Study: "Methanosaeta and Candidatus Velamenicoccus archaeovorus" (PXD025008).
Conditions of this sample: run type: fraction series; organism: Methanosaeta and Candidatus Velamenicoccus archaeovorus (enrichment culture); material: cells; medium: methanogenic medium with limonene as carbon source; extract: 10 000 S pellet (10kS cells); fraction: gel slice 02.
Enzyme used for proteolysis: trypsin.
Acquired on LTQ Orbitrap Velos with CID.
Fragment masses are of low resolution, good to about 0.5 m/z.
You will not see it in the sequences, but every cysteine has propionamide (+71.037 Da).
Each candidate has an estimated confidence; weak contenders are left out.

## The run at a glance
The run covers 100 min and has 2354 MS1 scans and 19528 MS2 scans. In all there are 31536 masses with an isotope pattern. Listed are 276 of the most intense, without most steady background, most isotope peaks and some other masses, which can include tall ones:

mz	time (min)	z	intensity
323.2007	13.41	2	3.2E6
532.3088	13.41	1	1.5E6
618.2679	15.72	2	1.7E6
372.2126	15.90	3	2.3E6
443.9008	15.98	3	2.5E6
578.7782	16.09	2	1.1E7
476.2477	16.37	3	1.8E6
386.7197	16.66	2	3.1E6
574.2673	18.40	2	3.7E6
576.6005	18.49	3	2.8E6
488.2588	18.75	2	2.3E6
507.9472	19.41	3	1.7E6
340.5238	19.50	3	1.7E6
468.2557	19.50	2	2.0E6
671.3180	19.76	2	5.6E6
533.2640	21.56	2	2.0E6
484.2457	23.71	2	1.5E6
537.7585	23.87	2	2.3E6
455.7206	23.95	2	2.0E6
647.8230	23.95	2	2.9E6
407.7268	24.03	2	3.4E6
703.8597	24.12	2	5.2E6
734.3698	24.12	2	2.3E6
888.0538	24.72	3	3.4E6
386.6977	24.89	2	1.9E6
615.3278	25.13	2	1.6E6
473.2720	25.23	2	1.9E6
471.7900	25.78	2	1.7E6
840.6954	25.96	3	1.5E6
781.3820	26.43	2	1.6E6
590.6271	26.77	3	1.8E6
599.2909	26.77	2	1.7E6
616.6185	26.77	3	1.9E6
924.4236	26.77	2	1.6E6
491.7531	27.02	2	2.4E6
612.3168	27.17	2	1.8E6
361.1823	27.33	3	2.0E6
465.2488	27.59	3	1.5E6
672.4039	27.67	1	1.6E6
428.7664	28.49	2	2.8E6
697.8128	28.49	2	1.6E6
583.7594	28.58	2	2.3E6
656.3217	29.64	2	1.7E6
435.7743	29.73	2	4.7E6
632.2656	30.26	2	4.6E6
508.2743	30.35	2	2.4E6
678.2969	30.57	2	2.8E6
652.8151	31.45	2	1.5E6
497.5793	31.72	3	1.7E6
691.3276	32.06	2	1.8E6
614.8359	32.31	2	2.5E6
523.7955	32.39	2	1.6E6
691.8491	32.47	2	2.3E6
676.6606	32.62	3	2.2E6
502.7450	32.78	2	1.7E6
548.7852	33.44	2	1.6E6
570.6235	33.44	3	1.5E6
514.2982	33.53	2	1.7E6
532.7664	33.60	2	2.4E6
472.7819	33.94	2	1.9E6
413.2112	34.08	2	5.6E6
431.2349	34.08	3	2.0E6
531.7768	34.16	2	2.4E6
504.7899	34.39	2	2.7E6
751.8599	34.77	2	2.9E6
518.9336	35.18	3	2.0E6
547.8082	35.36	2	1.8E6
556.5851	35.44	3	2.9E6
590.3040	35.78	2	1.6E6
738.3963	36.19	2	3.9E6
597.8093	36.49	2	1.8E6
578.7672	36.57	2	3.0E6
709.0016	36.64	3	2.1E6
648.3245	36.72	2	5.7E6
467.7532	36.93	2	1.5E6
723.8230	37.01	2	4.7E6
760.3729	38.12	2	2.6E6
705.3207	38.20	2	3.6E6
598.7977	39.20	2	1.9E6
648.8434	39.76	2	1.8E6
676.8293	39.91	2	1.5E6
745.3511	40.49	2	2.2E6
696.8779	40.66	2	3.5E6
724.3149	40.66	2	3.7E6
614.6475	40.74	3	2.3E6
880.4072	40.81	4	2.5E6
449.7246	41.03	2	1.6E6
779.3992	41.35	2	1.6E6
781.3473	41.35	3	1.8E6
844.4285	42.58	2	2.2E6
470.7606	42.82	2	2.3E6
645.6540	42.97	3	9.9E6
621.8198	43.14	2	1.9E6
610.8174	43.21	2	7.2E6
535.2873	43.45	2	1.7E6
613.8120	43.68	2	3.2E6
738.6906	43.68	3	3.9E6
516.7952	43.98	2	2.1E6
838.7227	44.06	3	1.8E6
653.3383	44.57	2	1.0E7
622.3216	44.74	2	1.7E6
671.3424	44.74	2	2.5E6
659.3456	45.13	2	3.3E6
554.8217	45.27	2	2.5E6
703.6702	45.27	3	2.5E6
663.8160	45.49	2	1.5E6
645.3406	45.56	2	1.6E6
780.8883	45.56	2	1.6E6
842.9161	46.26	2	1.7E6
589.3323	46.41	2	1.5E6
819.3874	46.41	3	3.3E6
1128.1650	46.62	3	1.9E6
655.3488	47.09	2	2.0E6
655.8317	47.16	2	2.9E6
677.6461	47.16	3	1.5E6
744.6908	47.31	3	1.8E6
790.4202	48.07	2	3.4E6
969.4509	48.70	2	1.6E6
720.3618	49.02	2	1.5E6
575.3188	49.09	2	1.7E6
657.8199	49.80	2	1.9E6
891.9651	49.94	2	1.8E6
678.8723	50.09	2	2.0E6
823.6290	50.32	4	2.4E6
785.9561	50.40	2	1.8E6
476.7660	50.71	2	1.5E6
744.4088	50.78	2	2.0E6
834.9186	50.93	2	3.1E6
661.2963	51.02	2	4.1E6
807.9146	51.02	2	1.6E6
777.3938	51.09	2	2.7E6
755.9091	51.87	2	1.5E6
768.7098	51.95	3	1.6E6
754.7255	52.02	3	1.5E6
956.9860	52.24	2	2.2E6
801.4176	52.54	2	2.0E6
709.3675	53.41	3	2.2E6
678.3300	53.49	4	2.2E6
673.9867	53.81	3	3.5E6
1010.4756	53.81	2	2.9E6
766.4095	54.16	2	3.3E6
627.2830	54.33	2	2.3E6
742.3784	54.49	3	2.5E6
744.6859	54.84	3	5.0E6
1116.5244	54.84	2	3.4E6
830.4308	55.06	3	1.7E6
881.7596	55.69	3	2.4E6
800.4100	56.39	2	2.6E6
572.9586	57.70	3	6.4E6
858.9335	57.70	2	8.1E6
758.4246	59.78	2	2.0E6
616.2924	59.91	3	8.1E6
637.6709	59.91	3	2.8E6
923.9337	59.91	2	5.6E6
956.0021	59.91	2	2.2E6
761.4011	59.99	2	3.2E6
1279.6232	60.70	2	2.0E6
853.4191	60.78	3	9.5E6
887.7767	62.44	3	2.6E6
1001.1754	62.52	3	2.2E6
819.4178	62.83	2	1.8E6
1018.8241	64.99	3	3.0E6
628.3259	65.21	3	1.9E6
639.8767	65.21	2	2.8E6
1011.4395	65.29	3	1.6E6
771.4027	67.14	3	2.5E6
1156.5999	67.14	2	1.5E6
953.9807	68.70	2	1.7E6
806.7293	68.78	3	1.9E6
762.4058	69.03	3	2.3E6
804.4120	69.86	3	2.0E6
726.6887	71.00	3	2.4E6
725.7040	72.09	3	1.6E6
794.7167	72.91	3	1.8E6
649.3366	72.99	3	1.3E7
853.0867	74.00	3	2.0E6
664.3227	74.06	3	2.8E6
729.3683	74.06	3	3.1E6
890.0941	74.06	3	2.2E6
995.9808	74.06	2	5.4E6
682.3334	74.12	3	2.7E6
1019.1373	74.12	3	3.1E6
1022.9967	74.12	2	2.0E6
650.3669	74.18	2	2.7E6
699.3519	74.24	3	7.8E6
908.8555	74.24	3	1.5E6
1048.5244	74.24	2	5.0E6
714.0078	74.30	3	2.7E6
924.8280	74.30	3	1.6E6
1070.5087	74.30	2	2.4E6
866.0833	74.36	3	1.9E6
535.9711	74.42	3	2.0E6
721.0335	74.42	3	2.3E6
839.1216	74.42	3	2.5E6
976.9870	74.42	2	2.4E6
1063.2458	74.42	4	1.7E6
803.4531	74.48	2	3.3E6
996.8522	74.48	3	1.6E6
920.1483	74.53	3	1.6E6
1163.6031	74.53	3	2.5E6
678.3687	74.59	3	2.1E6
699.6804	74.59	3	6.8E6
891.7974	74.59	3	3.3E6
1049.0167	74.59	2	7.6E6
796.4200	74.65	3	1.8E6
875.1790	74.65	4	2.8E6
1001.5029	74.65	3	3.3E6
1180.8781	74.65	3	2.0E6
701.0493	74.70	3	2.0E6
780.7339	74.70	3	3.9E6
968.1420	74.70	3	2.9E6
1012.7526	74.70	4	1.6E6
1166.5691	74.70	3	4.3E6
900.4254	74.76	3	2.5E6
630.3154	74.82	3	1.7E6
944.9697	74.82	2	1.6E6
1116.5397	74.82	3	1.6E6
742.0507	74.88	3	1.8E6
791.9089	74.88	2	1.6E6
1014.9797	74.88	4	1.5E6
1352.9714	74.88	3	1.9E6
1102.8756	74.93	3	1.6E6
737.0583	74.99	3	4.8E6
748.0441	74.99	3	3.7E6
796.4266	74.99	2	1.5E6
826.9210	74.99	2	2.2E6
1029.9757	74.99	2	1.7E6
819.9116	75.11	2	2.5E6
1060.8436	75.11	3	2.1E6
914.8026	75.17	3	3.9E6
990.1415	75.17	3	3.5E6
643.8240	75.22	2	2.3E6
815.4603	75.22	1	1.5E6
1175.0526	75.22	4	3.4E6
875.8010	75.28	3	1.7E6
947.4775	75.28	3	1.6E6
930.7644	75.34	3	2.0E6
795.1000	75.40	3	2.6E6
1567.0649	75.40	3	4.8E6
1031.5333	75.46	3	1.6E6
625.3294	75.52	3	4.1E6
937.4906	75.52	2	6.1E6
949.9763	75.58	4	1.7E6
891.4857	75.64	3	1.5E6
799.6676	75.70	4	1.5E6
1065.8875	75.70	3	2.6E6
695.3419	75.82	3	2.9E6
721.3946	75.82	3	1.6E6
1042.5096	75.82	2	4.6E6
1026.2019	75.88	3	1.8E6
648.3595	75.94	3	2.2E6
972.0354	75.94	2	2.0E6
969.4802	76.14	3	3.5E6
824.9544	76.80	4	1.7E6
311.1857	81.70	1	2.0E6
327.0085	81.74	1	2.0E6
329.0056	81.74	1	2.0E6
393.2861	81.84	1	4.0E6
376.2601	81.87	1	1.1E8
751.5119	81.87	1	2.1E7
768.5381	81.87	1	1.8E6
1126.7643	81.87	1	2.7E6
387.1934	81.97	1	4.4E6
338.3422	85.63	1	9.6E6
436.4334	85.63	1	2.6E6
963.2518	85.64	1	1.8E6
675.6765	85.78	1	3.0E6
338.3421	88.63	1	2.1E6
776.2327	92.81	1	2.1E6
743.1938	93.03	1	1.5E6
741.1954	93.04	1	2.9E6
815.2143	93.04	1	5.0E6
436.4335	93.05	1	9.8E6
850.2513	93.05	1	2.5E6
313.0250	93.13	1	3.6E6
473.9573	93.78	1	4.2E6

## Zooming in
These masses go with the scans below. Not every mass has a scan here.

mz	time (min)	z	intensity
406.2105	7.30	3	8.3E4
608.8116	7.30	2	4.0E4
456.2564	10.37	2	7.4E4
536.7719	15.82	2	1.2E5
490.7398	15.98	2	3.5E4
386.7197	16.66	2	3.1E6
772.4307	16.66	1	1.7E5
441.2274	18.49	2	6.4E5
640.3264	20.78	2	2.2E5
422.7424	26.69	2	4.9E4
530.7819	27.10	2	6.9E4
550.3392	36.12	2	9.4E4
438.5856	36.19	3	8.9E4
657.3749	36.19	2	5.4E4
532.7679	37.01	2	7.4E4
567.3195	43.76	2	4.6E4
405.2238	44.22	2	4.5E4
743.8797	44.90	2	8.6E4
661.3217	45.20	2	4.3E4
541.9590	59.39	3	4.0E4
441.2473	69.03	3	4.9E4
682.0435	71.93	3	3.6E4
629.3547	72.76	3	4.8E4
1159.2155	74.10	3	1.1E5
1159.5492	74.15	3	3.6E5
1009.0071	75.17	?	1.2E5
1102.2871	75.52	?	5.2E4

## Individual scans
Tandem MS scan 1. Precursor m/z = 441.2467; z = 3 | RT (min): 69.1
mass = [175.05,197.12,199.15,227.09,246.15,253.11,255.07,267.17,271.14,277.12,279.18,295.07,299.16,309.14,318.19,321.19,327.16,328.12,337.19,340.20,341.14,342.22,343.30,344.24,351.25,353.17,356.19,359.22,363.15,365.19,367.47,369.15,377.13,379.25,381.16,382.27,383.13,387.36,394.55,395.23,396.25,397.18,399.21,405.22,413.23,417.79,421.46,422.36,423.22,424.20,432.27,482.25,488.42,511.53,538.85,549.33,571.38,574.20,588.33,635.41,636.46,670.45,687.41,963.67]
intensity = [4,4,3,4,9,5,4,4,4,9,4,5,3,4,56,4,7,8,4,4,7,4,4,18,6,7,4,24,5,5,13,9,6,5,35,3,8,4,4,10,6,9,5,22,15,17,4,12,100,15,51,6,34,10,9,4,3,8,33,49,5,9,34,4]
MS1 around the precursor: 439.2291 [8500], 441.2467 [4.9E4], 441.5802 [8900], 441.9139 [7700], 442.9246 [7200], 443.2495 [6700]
Candidates, best first:
#1 INAAAFVFEIAR (firm)
Annotation:
b5-H2O+ 423.22
y5++ 318.19
y7-H2O++ 432.27
y5+ 635.41
y4+ 488.42
b7+ 687.41
b6+ 588.33
y3+ 359.22
b7++ 344.24
b8++ 417.79
a5+ 413.23
b10++ or y10-H2O++ 538.85
y2+ 246.15
b4-NH3+ 353.17
b9++ 482.25
y5+ 13C 636.46
y1+ 175.05
a3+ 271.14
b3+ 299.16

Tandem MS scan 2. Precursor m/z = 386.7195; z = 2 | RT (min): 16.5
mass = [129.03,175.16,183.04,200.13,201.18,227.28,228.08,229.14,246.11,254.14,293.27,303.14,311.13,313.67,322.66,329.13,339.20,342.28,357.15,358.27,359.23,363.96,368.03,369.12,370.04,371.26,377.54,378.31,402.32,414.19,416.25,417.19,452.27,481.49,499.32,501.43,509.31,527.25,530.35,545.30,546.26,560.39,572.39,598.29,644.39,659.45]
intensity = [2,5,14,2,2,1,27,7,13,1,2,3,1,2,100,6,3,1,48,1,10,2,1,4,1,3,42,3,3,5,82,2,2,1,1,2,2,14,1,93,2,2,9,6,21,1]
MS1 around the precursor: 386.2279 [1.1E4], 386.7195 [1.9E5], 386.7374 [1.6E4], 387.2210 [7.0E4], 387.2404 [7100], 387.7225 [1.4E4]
Candidates, best first:
#1 GAVEGIAR (firm)
Annotation:
y6++ 322.66
y5+ 545.30
y4+ 416.25
b4+ 357.15
precursor-H2O++ 377.54
b3+ 228.08
y6+ 644.39
b6+ 527.25
y2+ 246.11
y3+ 359.23
a4+ 329.13
b7+ 598.29
y1+ 175.16
b5+ 414.19
b4-H2O+ 339.20
y6-H2O++ 313.67
b2+ 129.03
y5+ 13C 546.26
y4+ 13C 417.19
b4+ 13C 358.27

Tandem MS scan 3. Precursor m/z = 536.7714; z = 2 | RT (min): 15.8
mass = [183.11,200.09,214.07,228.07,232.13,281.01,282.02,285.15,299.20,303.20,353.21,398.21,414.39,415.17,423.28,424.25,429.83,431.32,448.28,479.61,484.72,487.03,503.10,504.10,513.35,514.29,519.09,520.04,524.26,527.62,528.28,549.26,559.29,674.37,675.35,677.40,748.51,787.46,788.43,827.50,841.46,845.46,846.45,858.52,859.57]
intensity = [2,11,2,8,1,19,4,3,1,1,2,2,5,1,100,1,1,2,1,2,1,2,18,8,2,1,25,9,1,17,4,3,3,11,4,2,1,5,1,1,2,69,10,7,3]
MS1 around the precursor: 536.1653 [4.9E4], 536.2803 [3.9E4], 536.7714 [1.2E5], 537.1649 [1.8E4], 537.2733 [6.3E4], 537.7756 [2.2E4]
Candidates, best first:
#1 NLPAQTTDGR (firm)
Annotation:
y8++ 423.28
y8+ 845.46
precursor-H2O++ 527.62
a2+ 200.09
y8+ 13C 846.45
b2+ 228.07
y8-H2O++ 414.39
y5+ 549.26
y2-H2O+ 214.07
y6+ 677.40

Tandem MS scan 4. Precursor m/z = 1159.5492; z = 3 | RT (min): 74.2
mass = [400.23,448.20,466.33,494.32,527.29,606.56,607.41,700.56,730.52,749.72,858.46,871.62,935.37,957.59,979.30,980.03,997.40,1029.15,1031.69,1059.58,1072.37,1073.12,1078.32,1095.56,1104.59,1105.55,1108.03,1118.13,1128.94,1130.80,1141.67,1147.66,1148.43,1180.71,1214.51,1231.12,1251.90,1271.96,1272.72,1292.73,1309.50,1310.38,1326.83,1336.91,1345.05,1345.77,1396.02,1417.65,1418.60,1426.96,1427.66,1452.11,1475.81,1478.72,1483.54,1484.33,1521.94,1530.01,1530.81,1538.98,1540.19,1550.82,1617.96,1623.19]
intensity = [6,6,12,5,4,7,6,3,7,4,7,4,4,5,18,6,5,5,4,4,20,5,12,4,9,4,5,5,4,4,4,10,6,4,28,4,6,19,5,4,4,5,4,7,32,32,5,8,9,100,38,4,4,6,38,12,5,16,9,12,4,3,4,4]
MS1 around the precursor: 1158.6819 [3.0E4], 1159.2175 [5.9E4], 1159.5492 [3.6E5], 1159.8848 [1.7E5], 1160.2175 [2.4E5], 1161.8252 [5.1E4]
Candidates, best first:
#1 QDGPILYFDNGLSVN[Deamidated]TENWHAFVQSQDPAGR (tentative)
#2 QDGPILYFDNGLSVNTEN[Deamidated]WHAFVQSQDPAGR (speculative)
#3 QDGPILYFDN[Deamidated]GLSVNTENWHAFVQSQDPAGR (speculative)
Annotation for the leading candidate:
y25++ 1426.96
y26++ 1483.54
y24++ 1345.77
y22++ 1214.51
y19++ 1072.37
y23++ 1271.96
y17++ 979.30
b27++ 1538.98
y25-H2O++ or y25-NH3++ 1418.60
y10+ 1104.59
b25++ 1417.65
y7+ 730.52
y8+ 858.46
y4+ 400.23
b5-NH3+ 494.32
y18++ 1029.15
b23++ 1310.38
y9+ 957.59
y15++ 871.62
y10+ 13C 1105.55
b29++ 1623.19

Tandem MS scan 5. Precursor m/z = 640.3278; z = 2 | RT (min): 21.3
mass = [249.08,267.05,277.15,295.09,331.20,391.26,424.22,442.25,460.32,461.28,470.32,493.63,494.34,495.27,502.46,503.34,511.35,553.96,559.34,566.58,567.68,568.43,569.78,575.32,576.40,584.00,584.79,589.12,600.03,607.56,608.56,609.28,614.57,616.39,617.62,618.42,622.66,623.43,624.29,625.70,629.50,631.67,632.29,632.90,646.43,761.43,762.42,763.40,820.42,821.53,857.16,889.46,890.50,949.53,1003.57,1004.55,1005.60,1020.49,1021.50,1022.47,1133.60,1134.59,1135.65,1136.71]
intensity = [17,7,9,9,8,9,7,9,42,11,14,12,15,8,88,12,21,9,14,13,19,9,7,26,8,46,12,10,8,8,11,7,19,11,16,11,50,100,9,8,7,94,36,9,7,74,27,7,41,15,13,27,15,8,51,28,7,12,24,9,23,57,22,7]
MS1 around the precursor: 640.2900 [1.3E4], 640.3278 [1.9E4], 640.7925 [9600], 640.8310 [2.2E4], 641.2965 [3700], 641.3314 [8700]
Candidates, best first:
#1 LYNKDADEALK (firm)
Annotation:
precursor-H2O++ 631.67
y9++ 502.46
y7+ 761.43
y9+ 1003.57
y10++ 584.00
y4+ 460.32
b7+ 820.42
precursor-NH3++ 632.29
y9+ 13C 1004.55
y8+ 889.46
y7+ 13C 762.42
y5+ 575.32
b10+ 1133.60
y8+ 13C 890.50
b7+ 13C 821.53
b9+ 1020.49
y4+ 13C 461.28
b5-H2O+ 616.39
b2+ 277.15
b3+ 391.26
b8+ 949.53
y5+ 13C 576.40
y3+ 331.20
y6+ 646.43

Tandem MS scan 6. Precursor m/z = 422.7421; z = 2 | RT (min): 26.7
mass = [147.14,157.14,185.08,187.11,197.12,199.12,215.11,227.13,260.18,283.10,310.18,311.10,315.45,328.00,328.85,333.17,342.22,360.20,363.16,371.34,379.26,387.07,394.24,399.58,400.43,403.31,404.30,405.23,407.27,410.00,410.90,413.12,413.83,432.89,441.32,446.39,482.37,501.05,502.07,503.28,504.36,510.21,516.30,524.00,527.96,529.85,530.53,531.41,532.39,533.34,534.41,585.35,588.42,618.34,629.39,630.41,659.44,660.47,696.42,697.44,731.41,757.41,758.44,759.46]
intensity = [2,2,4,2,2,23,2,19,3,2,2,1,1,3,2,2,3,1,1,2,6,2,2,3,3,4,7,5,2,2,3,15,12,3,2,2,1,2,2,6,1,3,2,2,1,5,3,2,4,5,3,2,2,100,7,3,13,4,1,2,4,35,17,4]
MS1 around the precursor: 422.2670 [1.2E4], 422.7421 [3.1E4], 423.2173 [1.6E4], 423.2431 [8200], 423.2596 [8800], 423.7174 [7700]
Candidates, best first:
#1 LIDGGELK (firm)
Annotation:
y6+ 618.34
a2+ 199.12
b2+ 227.13
precursor-H2O++ 413.83
y5+ 503.28
y7+ 731.41
b3+ 342.22
y2+ 260.18
y5+ 13C 504.36

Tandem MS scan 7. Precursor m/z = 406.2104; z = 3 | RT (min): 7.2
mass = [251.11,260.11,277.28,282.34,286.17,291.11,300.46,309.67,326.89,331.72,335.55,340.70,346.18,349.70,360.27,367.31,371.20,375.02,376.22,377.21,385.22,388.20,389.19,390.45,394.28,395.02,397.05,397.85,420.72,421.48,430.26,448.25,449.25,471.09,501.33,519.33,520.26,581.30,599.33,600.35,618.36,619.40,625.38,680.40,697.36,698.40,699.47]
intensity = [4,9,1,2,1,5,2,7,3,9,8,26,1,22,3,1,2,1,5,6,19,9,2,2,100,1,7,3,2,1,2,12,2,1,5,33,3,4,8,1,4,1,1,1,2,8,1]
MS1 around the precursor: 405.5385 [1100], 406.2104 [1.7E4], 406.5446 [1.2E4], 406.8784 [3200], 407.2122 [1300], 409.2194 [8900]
Candidates, best first:
#1 AHTTSTVAATEK (firm)
Annotation:
y5+ 519.33
b7-H2O++ 340.70
b7++ 349.70
b8++ 385.22
y4+ 448.25
y5++ 260.11
b6+ 599.33
b7+ 698.40
y6++ 309.67
y3+ 377.21
b6-H2O++ 291.11
y5-H2O+ 501.33
b6-H2O+ 581.30
y6+ 618.36
y5+ 13C 520.26
b9++ 420.72
y4+ 13C 449.25
b7+ 13C 699.47
y6+ 13C 619.40
b6+ 13C 600.35

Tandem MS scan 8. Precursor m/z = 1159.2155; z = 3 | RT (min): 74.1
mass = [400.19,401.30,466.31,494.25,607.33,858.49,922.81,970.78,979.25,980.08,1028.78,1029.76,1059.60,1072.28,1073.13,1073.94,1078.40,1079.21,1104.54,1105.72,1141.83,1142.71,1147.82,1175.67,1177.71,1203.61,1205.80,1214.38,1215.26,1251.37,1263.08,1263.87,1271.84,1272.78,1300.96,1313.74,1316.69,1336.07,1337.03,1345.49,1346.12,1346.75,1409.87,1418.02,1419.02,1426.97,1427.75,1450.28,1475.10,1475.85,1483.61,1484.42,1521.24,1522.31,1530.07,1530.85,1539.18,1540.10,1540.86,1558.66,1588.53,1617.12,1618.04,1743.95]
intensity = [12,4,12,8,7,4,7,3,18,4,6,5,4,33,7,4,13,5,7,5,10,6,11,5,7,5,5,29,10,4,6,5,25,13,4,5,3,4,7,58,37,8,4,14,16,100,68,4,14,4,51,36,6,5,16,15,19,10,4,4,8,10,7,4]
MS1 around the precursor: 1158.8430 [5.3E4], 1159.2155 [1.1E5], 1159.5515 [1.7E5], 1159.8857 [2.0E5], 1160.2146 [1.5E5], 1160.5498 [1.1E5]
Candidates, best first:
#1 QDGPILYFDNGLSVNTENWHAFVQSQDPAGR (firm)
Annotation:
y25++ 1426.97
y24++ 1345.49
y26++ 1483.61
y19++ 1072.28
y22++ 1214.38
y23++ 1271.84
b27++ 1539.18
y17++ 979.25
b27-H2O++ or b27-NH3++ 1530.07
y25-H2O++ or y25-NH3++ 1418.02
y29+++ 1078.40
y4+ 400.19
y29++ 1617.12
b5-NH3+ 494.25
y28++ 1588.53
y10+ 1104.54
b6-NH3+ 607.33
b21-H2O++ 1177.71
y18++ 1028.78
y11+ 1175.67
b11-NH3+ 1203.61
y10+ 13C 1105.72
y8+ 858.49
y4+ 13C 401.30
b12-NH3+ 1316.69

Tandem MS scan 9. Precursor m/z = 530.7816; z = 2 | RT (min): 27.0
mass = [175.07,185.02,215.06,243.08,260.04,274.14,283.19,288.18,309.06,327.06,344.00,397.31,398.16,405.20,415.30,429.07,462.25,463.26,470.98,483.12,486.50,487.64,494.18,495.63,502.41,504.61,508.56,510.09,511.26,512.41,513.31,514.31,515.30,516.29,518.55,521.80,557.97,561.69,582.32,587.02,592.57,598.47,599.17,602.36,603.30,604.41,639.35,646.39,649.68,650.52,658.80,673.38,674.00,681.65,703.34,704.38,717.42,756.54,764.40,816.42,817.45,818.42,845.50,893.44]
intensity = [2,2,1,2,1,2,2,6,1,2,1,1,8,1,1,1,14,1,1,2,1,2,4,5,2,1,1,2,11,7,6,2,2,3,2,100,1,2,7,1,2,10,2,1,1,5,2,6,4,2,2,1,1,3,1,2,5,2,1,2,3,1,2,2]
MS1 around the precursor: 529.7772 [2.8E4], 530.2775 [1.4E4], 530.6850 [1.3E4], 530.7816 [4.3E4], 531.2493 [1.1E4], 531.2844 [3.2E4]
Candidates, best first:
#1 QSQALAGMVR (firm)
Annotation:
precursor-H2O++ 521.80
y4+ 462.25
b5-NH3+ 511.26
b4-NH3+ 398.16
b6-NH3+ 582.32
y6+ 646.39
y7+ 717.42
y5-NH3+ 516.29
y8+ 845.50
b3-NH3+ 327.06
y5-H2O+ 515.30
y4+ 13C 463.26

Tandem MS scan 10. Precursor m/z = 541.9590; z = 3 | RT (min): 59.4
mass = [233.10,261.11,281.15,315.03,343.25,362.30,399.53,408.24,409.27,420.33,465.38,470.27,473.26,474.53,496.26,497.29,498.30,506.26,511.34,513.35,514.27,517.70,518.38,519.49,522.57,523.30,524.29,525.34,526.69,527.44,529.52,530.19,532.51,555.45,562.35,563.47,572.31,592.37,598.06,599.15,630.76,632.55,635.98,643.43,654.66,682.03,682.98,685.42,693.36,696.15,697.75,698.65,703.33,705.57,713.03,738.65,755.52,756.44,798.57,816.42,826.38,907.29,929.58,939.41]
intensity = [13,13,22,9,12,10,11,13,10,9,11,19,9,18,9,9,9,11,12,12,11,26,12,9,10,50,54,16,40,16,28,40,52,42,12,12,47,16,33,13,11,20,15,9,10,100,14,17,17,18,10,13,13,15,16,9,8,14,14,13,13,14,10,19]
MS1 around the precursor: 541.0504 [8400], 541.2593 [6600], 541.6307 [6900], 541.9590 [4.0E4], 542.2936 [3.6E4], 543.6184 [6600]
Candidates, best first:
#1 QYEEYLILPQVTK (good)
Annotation:
y5+ 572.31
b8++ 526.69
b7+ 939.41
b7++ 470.27
y6+ 685.42
y7+ 798.57
b6+ 826.38
y6++ 343.25

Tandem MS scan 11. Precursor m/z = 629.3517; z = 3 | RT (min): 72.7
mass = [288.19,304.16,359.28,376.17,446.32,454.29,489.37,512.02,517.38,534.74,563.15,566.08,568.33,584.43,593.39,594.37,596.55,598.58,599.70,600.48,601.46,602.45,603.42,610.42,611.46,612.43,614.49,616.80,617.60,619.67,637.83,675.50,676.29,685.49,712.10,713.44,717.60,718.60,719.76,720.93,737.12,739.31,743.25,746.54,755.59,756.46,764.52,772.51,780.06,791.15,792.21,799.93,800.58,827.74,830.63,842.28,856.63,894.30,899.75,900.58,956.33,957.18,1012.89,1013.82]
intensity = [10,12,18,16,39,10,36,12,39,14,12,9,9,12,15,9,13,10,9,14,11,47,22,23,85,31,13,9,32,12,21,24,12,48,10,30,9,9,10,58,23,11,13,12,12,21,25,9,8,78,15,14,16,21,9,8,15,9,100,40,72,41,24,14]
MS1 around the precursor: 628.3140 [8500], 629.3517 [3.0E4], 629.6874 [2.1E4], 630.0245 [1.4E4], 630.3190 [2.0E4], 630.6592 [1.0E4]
Candidates, best first:
#1 VNNPIAFAATSGLIASAIR (good)
Annotation:
b17-H2O++ 791.15
b15++ 720.93
b14++ 685.49
y4+ 446.32
y5+ 517.38
b16++ 764.52
b7+ 756.46
y3+ 359.28
y8+ 800.58
b18++ 856.63
b17++ 799.93
b16-H2O++ 755.59
y2+ 288.19
b15-H2O++ 712.10
y12++ 566.08
y18++ 894.30
y16++ 780.06

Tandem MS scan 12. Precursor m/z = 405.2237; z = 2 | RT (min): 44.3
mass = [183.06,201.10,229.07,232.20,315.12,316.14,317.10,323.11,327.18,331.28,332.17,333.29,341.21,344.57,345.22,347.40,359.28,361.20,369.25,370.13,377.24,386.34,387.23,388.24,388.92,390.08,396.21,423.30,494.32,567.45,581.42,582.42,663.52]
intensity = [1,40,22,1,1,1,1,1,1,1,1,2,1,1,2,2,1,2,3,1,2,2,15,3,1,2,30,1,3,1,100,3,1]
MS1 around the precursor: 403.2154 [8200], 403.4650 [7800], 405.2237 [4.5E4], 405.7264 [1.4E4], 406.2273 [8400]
Candidates, best first:
#1 DISAYLK (firm)
Annotation:
y5+ 581.42
a2+ 201.10
precursor-H2O++ 396.21
b2+ 229.07
b4+ 387.23
b4-H2O+ 369.25
y4+ 494.32
y5+ 13C 582.42
b4+ 13C 388.24

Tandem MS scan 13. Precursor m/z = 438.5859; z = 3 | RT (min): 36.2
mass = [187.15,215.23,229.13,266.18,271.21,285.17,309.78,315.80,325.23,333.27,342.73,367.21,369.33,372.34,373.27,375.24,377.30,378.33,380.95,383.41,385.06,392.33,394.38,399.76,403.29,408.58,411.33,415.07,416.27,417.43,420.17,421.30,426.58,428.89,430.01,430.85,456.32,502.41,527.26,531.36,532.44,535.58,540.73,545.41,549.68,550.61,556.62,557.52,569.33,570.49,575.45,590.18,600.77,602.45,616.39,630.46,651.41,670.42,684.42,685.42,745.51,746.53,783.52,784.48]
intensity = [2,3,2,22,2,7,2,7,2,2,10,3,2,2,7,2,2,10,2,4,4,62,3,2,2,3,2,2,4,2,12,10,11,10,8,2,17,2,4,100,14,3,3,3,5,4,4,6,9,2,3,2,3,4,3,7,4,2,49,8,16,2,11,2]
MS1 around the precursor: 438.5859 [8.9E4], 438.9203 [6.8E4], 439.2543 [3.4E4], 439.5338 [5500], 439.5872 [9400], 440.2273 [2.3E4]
Candidates, best first:
#1 RIDALDVPSTVK (good)
Annotation:
y5+ 531.36
b7++ 392.33
b6+ 684.42
y5++ 266.18
b4+ 456.32
y7+ 745.51
y5+ 13C 532.44
b7+ 783.52
b6++ 342.73
b5+ 569.33
b6+ 13C 685.42
y6++ 315.80
y6+ 630.46
y7++ 373.27
y4-H2O+ 416.27
b7+ 13C 784.48
y7+ 13C 746.53
b5+ 13C 570.49

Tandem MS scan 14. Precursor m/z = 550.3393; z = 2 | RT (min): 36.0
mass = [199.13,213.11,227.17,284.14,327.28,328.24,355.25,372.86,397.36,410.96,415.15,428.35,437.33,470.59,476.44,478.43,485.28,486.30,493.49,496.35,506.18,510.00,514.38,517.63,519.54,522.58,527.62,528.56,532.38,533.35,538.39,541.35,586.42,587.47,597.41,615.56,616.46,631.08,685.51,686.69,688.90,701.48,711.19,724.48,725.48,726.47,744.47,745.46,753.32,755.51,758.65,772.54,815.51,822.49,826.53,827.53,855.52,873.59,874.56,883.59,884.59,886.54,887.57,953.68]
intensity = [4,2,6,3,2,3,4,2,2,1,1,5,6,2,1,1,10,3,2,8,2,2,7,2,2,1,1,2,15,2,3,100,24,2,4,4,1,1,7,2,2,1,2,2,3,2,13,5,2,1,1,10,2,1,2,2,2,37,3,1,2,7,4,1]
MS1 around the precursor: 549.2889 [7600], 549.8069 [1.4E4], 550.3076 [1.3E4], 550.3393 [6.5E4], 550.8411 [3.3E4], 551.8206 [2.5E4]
Candidates, best first:
#1 ILTSVTPQLK (firm)
Annotation:
precursor-H2O++ 541.35
y8+ 873.59
y5+ 586.42
y7+ 772.54
y4+ 485.28
b5-H2O+ 496.35
y6+ 685.51
b5+ 514.38
b2+ 227.17
y8++ 437.33
y8-H2O++ 428.35
b6+ 615.56
b6-H2O+ 597.41
b3+ 328.24
y8+ 13C 874.56
y4+ 13C 486.30
y5+ 13C 587.47
y6+ 13C 686.69
b6+ 13C 616.46

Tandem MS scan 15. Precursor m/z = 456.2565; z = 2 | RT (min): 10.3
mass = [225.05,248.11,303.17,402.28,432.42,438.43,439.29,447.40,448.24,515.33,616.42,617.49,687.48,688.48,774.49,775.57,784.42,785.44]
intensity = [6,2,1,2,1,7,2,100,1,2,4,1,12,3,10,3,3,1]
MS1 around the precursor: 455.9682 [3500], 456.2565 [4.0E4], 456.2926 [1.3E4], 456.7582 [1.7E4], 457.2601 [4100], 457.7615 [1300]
Candidates, best first:
#1 HSATLVAGR (firm)
Annotation:
precursor-H2O++ 447.40
y7+ 687.48
y8+ 774.49
b2+ 225.05
y6+ 616.42
y7+ 13C 688.48
y8+ 13C 775.57
y6+ 13C 617.49
y3+ 303.17

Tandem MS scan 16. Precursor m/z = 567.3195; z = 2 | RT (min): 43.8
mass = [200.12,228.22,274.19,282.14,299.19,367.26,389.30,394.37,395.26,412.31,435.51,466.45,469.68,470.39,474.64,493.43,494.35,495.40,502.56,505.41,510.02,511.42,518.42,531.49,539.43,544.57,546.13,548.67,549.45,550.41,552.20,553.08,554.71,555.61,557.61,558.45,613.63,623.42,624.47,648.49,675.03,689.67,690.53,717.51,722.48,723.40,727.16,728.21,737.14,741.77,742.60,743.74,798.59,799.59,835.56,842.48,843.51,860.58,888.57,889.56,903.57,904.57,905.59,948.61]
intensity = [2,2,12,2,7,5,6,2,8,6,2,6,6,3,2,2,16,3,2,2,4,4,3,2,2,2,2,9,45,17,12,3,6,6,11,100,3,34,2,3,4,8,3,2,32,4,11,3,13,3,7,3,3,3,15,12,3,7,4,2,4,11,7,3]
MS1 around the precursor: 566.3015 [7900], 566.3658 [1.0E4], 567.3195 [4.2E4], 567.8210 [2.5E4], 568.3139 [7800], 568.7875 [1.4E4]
Candidates, best first:
#1 QGLIVAYDVR (firm)
Annotation:
precursor-H2O++ 558.45
y5+ 623.42
y6+ 722.48
b5-NH3+ 494.35
y7+ 835.56
y4+ 552.20
y2+ 274.19
b8-H2O+ 842.48
b4-NH3+ 395.26
b8+ 860.58
b3+ 299.19
y3+ 389.30
b4+ 412.31
y6+ 13C 723.40
b5+ 511.42
y4+ 13C 553.08
y8+ 948.61
b5-NH3+ 13C 495.40
y5+ 13C 624.47
b3-NH3+ 282.14
b4-H2O+ 394.37
a7+ 717.51
b5-H2O+ 493.43

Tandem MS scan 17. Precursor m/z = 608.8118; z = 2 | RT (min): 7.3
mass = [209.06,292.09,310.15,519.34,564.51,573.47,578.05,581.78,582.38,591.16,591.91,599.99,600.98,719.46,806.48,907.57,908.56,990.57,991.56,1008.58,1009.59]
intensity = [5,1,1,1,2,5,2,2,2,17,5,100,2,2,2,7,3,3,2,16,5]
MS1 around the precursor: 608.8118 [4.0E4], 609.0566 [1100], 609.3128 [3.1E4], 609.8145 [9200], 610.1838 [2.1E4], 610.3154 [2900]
Candidates, best first:
#1 AHTTSTVAATEK (firm)
Annotation:
precursor-H2O++ 599.99
y10+ 1008.58
y9+ 907.57
y10+ 13C 1009.59
b2+ 209.06
y11++ 573.47
y9+ 13C 908.56
y10-H2O+ 990.57
b6-NH3+ 582.38
y8+ 806.48
y11-H2O++ 564.51
y7+ 719.46
y5+ 519.34
b3+ 310.15

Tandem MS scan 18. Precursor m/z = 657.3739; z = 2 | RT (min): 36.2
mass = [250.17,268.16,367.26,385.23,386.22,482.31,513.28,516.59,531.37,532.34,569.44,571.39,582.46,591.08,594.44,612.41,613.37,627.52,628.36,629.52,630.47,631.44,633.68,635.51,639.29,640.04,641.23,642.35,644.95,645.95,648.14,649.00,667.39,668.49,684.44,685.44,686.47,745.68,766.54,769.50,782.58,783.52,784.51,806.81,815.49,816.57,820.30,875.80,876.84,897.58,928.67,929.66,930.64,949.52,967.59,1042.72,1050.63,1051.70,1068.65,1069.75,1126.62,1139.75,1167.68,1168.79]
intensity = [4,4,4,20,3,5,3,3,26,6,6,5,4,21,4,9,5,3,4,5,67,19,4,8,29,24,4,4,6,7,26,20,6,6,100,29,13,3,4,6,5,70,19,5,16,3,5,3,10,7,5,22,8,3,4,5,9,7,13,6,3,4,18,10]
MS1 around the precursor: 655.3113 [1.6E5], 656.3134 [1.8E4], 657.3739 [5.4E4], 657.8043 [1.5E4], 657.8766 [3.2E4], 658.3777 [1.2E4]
Same neutral mass as scan 13, in a different charge state and at about the same time. The peaks in common include scan 13's b5+, b6+, b7+, y5+ and y6+.
Candidates, best first:
#1 RIDALDVPSTVK (firm)
Annotation:
b6+ 684.44
b7+ 783.52
y6+ 630.47
b6+ 13C 685.44
y5+ 531.37
y9+ 929.66
b3+ 385.23
y6+ 13C 631.44
b7+ 13C 784.51
b11+ 1167.68
b10+ 1068.65
b11+ 13C 1168.79
y6-H2O+ 612.41
b10-H2O+ 1050.63
y9+ 13C 930.64
b10+ 13C 1069.75
b5+ 569.44
y5+ 13C 532.34
b6-NH3+ 667.39
b9+ 967.59
b7-NH3+ 766.54
b3-H2O+ 367.26
y5-H2O+ 513.28
b3+ 13C 386.22
b9-H2O+ 949.52

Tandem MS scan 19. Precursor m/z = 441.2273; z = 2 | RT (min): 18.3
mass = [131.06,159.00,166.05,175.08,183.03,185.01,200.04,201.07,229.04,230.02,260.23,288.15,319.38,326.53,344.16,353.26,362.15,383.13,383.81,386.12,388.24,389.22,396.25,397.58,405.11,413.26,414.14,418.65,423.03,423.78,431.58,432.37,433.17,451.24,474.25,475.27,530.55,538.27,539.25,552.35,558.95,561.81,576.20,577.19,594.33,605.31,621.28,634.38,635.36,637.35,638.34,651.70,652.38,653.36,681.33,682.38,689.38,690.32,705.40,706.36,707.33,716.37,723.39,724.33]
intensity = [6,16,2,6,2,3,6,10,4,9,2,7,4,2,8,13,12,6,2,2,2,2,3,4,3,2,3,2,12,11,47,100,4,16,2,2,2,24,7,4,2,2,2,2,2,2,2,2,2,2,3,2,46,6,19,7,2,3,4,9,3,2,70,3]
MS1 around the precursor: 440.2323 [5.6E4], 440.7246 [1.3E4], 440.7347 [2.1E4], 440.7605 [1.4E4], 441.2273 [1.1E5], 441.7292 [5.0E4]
Candidates, best first:
#1 SAANSYLR (firm)
Annotation:
precursor-H2O++ 432.37
y6+ 723.39
y5+ 652.38
y4+ 538.27
b2+ 159.00
y3+ 451.24
y6-H2O++ 353.26
y6++ 362.15
b3+ 230.02
y6-NH3+ 706.36
b4+ 344.16
y4+ 13C 539.25
y2+ 288.15
y5+ 13C 653.36
y1+ 175.08
a2+ 131.06
y6-H2O+ 705.40
y6+ 13C 724.33
b7-NH3+ 690.32
b5-NH3+ 414.14
b7+ 707.33
b7-H2O+ 689.38
b6-H2O+ 576.20
y5-H2O+ 634.38

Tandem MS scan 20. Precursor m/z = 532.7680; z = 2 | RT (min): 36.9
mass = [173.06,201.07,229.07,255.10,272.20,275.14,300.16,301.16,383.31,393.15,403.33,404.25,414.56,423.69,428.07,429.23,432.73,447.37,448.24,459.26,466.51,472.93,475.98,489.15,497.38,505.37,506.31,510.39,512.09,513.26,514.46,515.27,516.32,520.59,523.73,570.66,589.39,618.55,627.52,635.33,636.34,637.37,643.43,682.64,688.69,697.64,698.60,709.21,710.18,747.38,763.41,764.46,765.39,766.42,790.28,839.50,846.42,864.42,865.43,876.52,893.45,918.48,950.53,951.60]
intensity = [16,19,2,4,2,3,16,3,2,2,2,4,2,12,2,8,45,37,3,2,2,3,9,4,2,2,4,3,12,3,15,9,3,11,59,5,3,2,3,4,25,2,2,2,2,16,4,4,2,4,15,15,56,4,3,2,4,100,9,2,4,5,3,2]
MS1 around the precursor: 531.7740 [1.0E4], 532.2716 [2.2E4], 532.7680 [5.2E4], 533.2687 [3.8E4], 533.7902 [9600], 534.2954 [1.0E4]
Candidates, best first:
#1 SLVETMEGAK (firm)
Annotation:
y8+ 864.42
precursor-H2O++ 523.73
y7+ 765.39
y8++ 432.73
y6+ 636.34
b2+ 201.07
a2+ 173.06
b3+ 300.16
y8-H2O++ 423.69
y8+ 13C 865.43
b4+ 429.23
b9+ 918.48
y4+ 404.25
y7-H2O+ 747.38
y7+ 13C 766.42
y8-H2O+ 846.42
y3+ 275.14
b6-H2O+ 643.43
y6+ 13C 637.37
a3+ 272.20
y7++ 383.31

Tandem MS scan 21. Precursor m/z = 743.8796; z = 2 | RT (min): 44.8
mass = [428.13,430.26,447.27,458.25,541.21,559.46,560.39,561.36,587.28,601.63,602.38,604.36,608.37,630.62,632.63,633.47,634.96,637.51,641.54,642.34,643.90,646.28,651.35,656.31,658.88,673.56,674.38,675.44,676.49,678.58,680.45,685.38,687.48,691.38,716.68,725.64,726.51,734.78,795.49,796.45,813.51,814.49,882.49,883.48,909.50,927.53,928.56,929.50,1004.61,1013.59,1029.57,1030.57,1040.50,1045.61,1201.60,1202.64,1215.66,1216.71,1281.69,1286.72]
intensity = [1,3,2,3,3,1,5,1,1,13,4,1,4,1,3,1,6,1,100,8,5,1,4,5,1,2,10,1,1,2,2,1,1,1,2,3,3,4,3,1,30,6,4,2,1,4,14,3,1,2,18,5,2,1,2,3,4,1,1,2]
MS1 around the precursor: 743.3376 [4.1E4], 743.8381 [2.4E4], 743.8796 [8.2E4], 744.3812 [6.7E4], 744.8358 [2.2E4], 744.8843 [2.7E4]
Candidates, best first:
#1 ISAWTDPGVINGEK (firm)
Annotation:
y8+ 813.51
y10+ 1029.57
y9+ 928.56
b6+ 674.38
y8+ 13C 814.49
y5+ 560.39
y12++ 643.90
y10+ 13C 1030.57
b6-H2O+ 656.31
y11+ 1215.66
y11++ 608.37
b9+ 927.53
y9+ 13C 929.50
b5-H2O+ 541.21
b4+ 458.25
y8-H2O+ 795.49
b10+ 1040.50
y4+ 447.27
y11+ 13C 1216.71
b6+ 13C 675.44
y5+ 13C 561.36

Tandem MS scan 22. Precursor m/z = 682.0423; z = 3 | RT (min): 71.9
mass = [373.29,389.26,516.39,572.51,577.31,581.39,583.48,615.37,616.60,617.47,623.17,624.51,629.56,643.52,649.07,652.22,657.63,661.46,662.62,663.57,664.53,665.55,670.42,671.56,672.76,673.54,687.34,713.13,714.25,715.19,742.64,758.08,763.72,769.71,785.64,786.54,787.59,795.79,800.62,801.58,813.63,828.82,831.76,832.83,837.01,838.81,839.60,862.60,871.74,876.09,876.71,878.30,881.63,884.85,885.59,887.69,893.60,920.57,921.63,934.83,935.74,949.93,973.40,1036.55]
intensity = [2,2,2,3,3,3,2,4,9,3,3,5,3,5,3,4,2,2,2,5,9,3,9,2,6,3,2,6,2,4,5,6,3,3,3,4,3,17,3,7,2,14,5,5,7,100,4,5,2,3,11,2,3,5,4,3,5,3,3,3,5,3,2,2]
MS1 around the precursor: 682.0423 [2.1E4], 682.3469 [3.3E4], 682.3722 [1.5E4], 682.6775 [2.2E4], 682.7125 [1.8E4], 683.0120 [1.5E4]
Candidates, best first:
#1 LAVVAENNFTGQLANLITR (good)
Annotation:
y14++ 795.79
b16++ 828.82
y6-NH3+ or b13-H2O++ 670.42
y5+ 616.60
y7+ 800.62
b6+ 583.48
y6+ 687.34
y3+ 389.26

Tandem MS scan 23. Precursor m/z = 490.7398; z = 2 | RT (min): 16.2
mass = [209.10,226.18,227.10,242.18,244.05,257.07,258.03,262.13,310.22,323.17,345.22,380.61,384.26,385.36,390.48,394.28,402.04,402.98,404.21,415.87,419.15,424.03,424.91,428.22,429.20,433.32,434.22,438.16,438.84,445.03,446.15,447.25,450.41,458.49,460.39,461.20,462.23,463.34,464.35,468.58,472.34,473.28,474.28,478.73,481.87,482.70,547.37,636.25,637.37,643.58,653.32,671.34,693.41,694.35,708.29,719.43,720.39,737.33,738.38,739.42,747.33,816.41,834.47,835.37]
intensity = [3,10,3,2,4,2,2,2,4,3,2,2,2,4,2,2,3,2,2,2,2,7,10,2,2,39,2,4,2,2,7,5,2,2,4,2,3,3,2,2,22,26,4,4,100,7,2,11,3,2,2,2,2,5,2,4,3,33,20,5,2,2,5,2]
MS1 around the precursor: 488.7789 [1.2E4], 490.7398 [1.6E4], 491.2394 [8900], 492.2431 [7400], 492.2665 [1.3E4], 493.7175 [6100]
Candidates, best first:
#1 DKTYYYK (firm)
Annotation:
precursor-H2O++ 481.87
y6++ 433.32
y5+ 737.33
y3+ 473.28
y5+ 13C 738.38
y4+ 636.25
b2-H2O+ 226.18
b6+ 834.47
b2+ 244.05
y5-H2O+ 719.43
y2+ 310.22
y3+ 13C 474.28
y4+ 13C 637.37
b5+ 671.34
b3+ 345.22
b6-H2O+ 816.41
b6+ 13C 835.37
b5-H2O+ 653.32

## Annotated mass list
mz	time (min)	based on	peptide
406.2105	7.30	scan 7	AHTTSTVAATEK
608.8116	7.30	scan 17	AHTTSTVAATEK
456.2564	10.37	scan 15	HSATLVAGR
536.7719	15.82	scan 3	NLPAQTTDGR
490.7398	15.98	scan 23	DKTYYYK
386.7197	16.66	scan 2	GAVEGIAR
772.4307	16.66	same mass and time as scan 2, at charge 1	GAVEGIAR
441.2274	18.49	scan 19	SAANSYLR
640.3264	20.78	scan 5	LYNKDADEALK
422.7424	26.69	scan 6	LIDGGELK
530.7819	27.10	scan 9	QSQALAGMVR
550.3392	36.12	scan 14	ILTSVTPQLK
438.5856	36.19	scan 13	RIDALDVPSTVK
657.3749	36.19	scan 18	RIDALDVPSTVK
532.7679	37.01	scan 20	SLVETMEGAK
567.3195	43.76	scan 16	QGLIVAYDVR
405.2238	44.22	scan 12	DISAYLK
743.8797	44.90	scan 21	ISAWTDPGVINGEK
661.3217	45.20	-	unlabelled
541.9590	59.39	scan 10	QYEEYLILPQVTK
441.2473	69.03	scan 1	INAAAFVFEIAR
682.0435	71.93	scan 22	LAVVAENNFTGQLANLITR
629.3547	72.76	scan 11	VNNPIAFAATSGLIASAIR
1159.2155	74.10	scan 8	QDGPILYFDNGLSVNTENWHAFVQSQDPAGR
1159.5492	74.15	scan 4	QDGPILYFDNGLSVN[Deamidated]TENWHAFVQSQDPAGR (uncertain)
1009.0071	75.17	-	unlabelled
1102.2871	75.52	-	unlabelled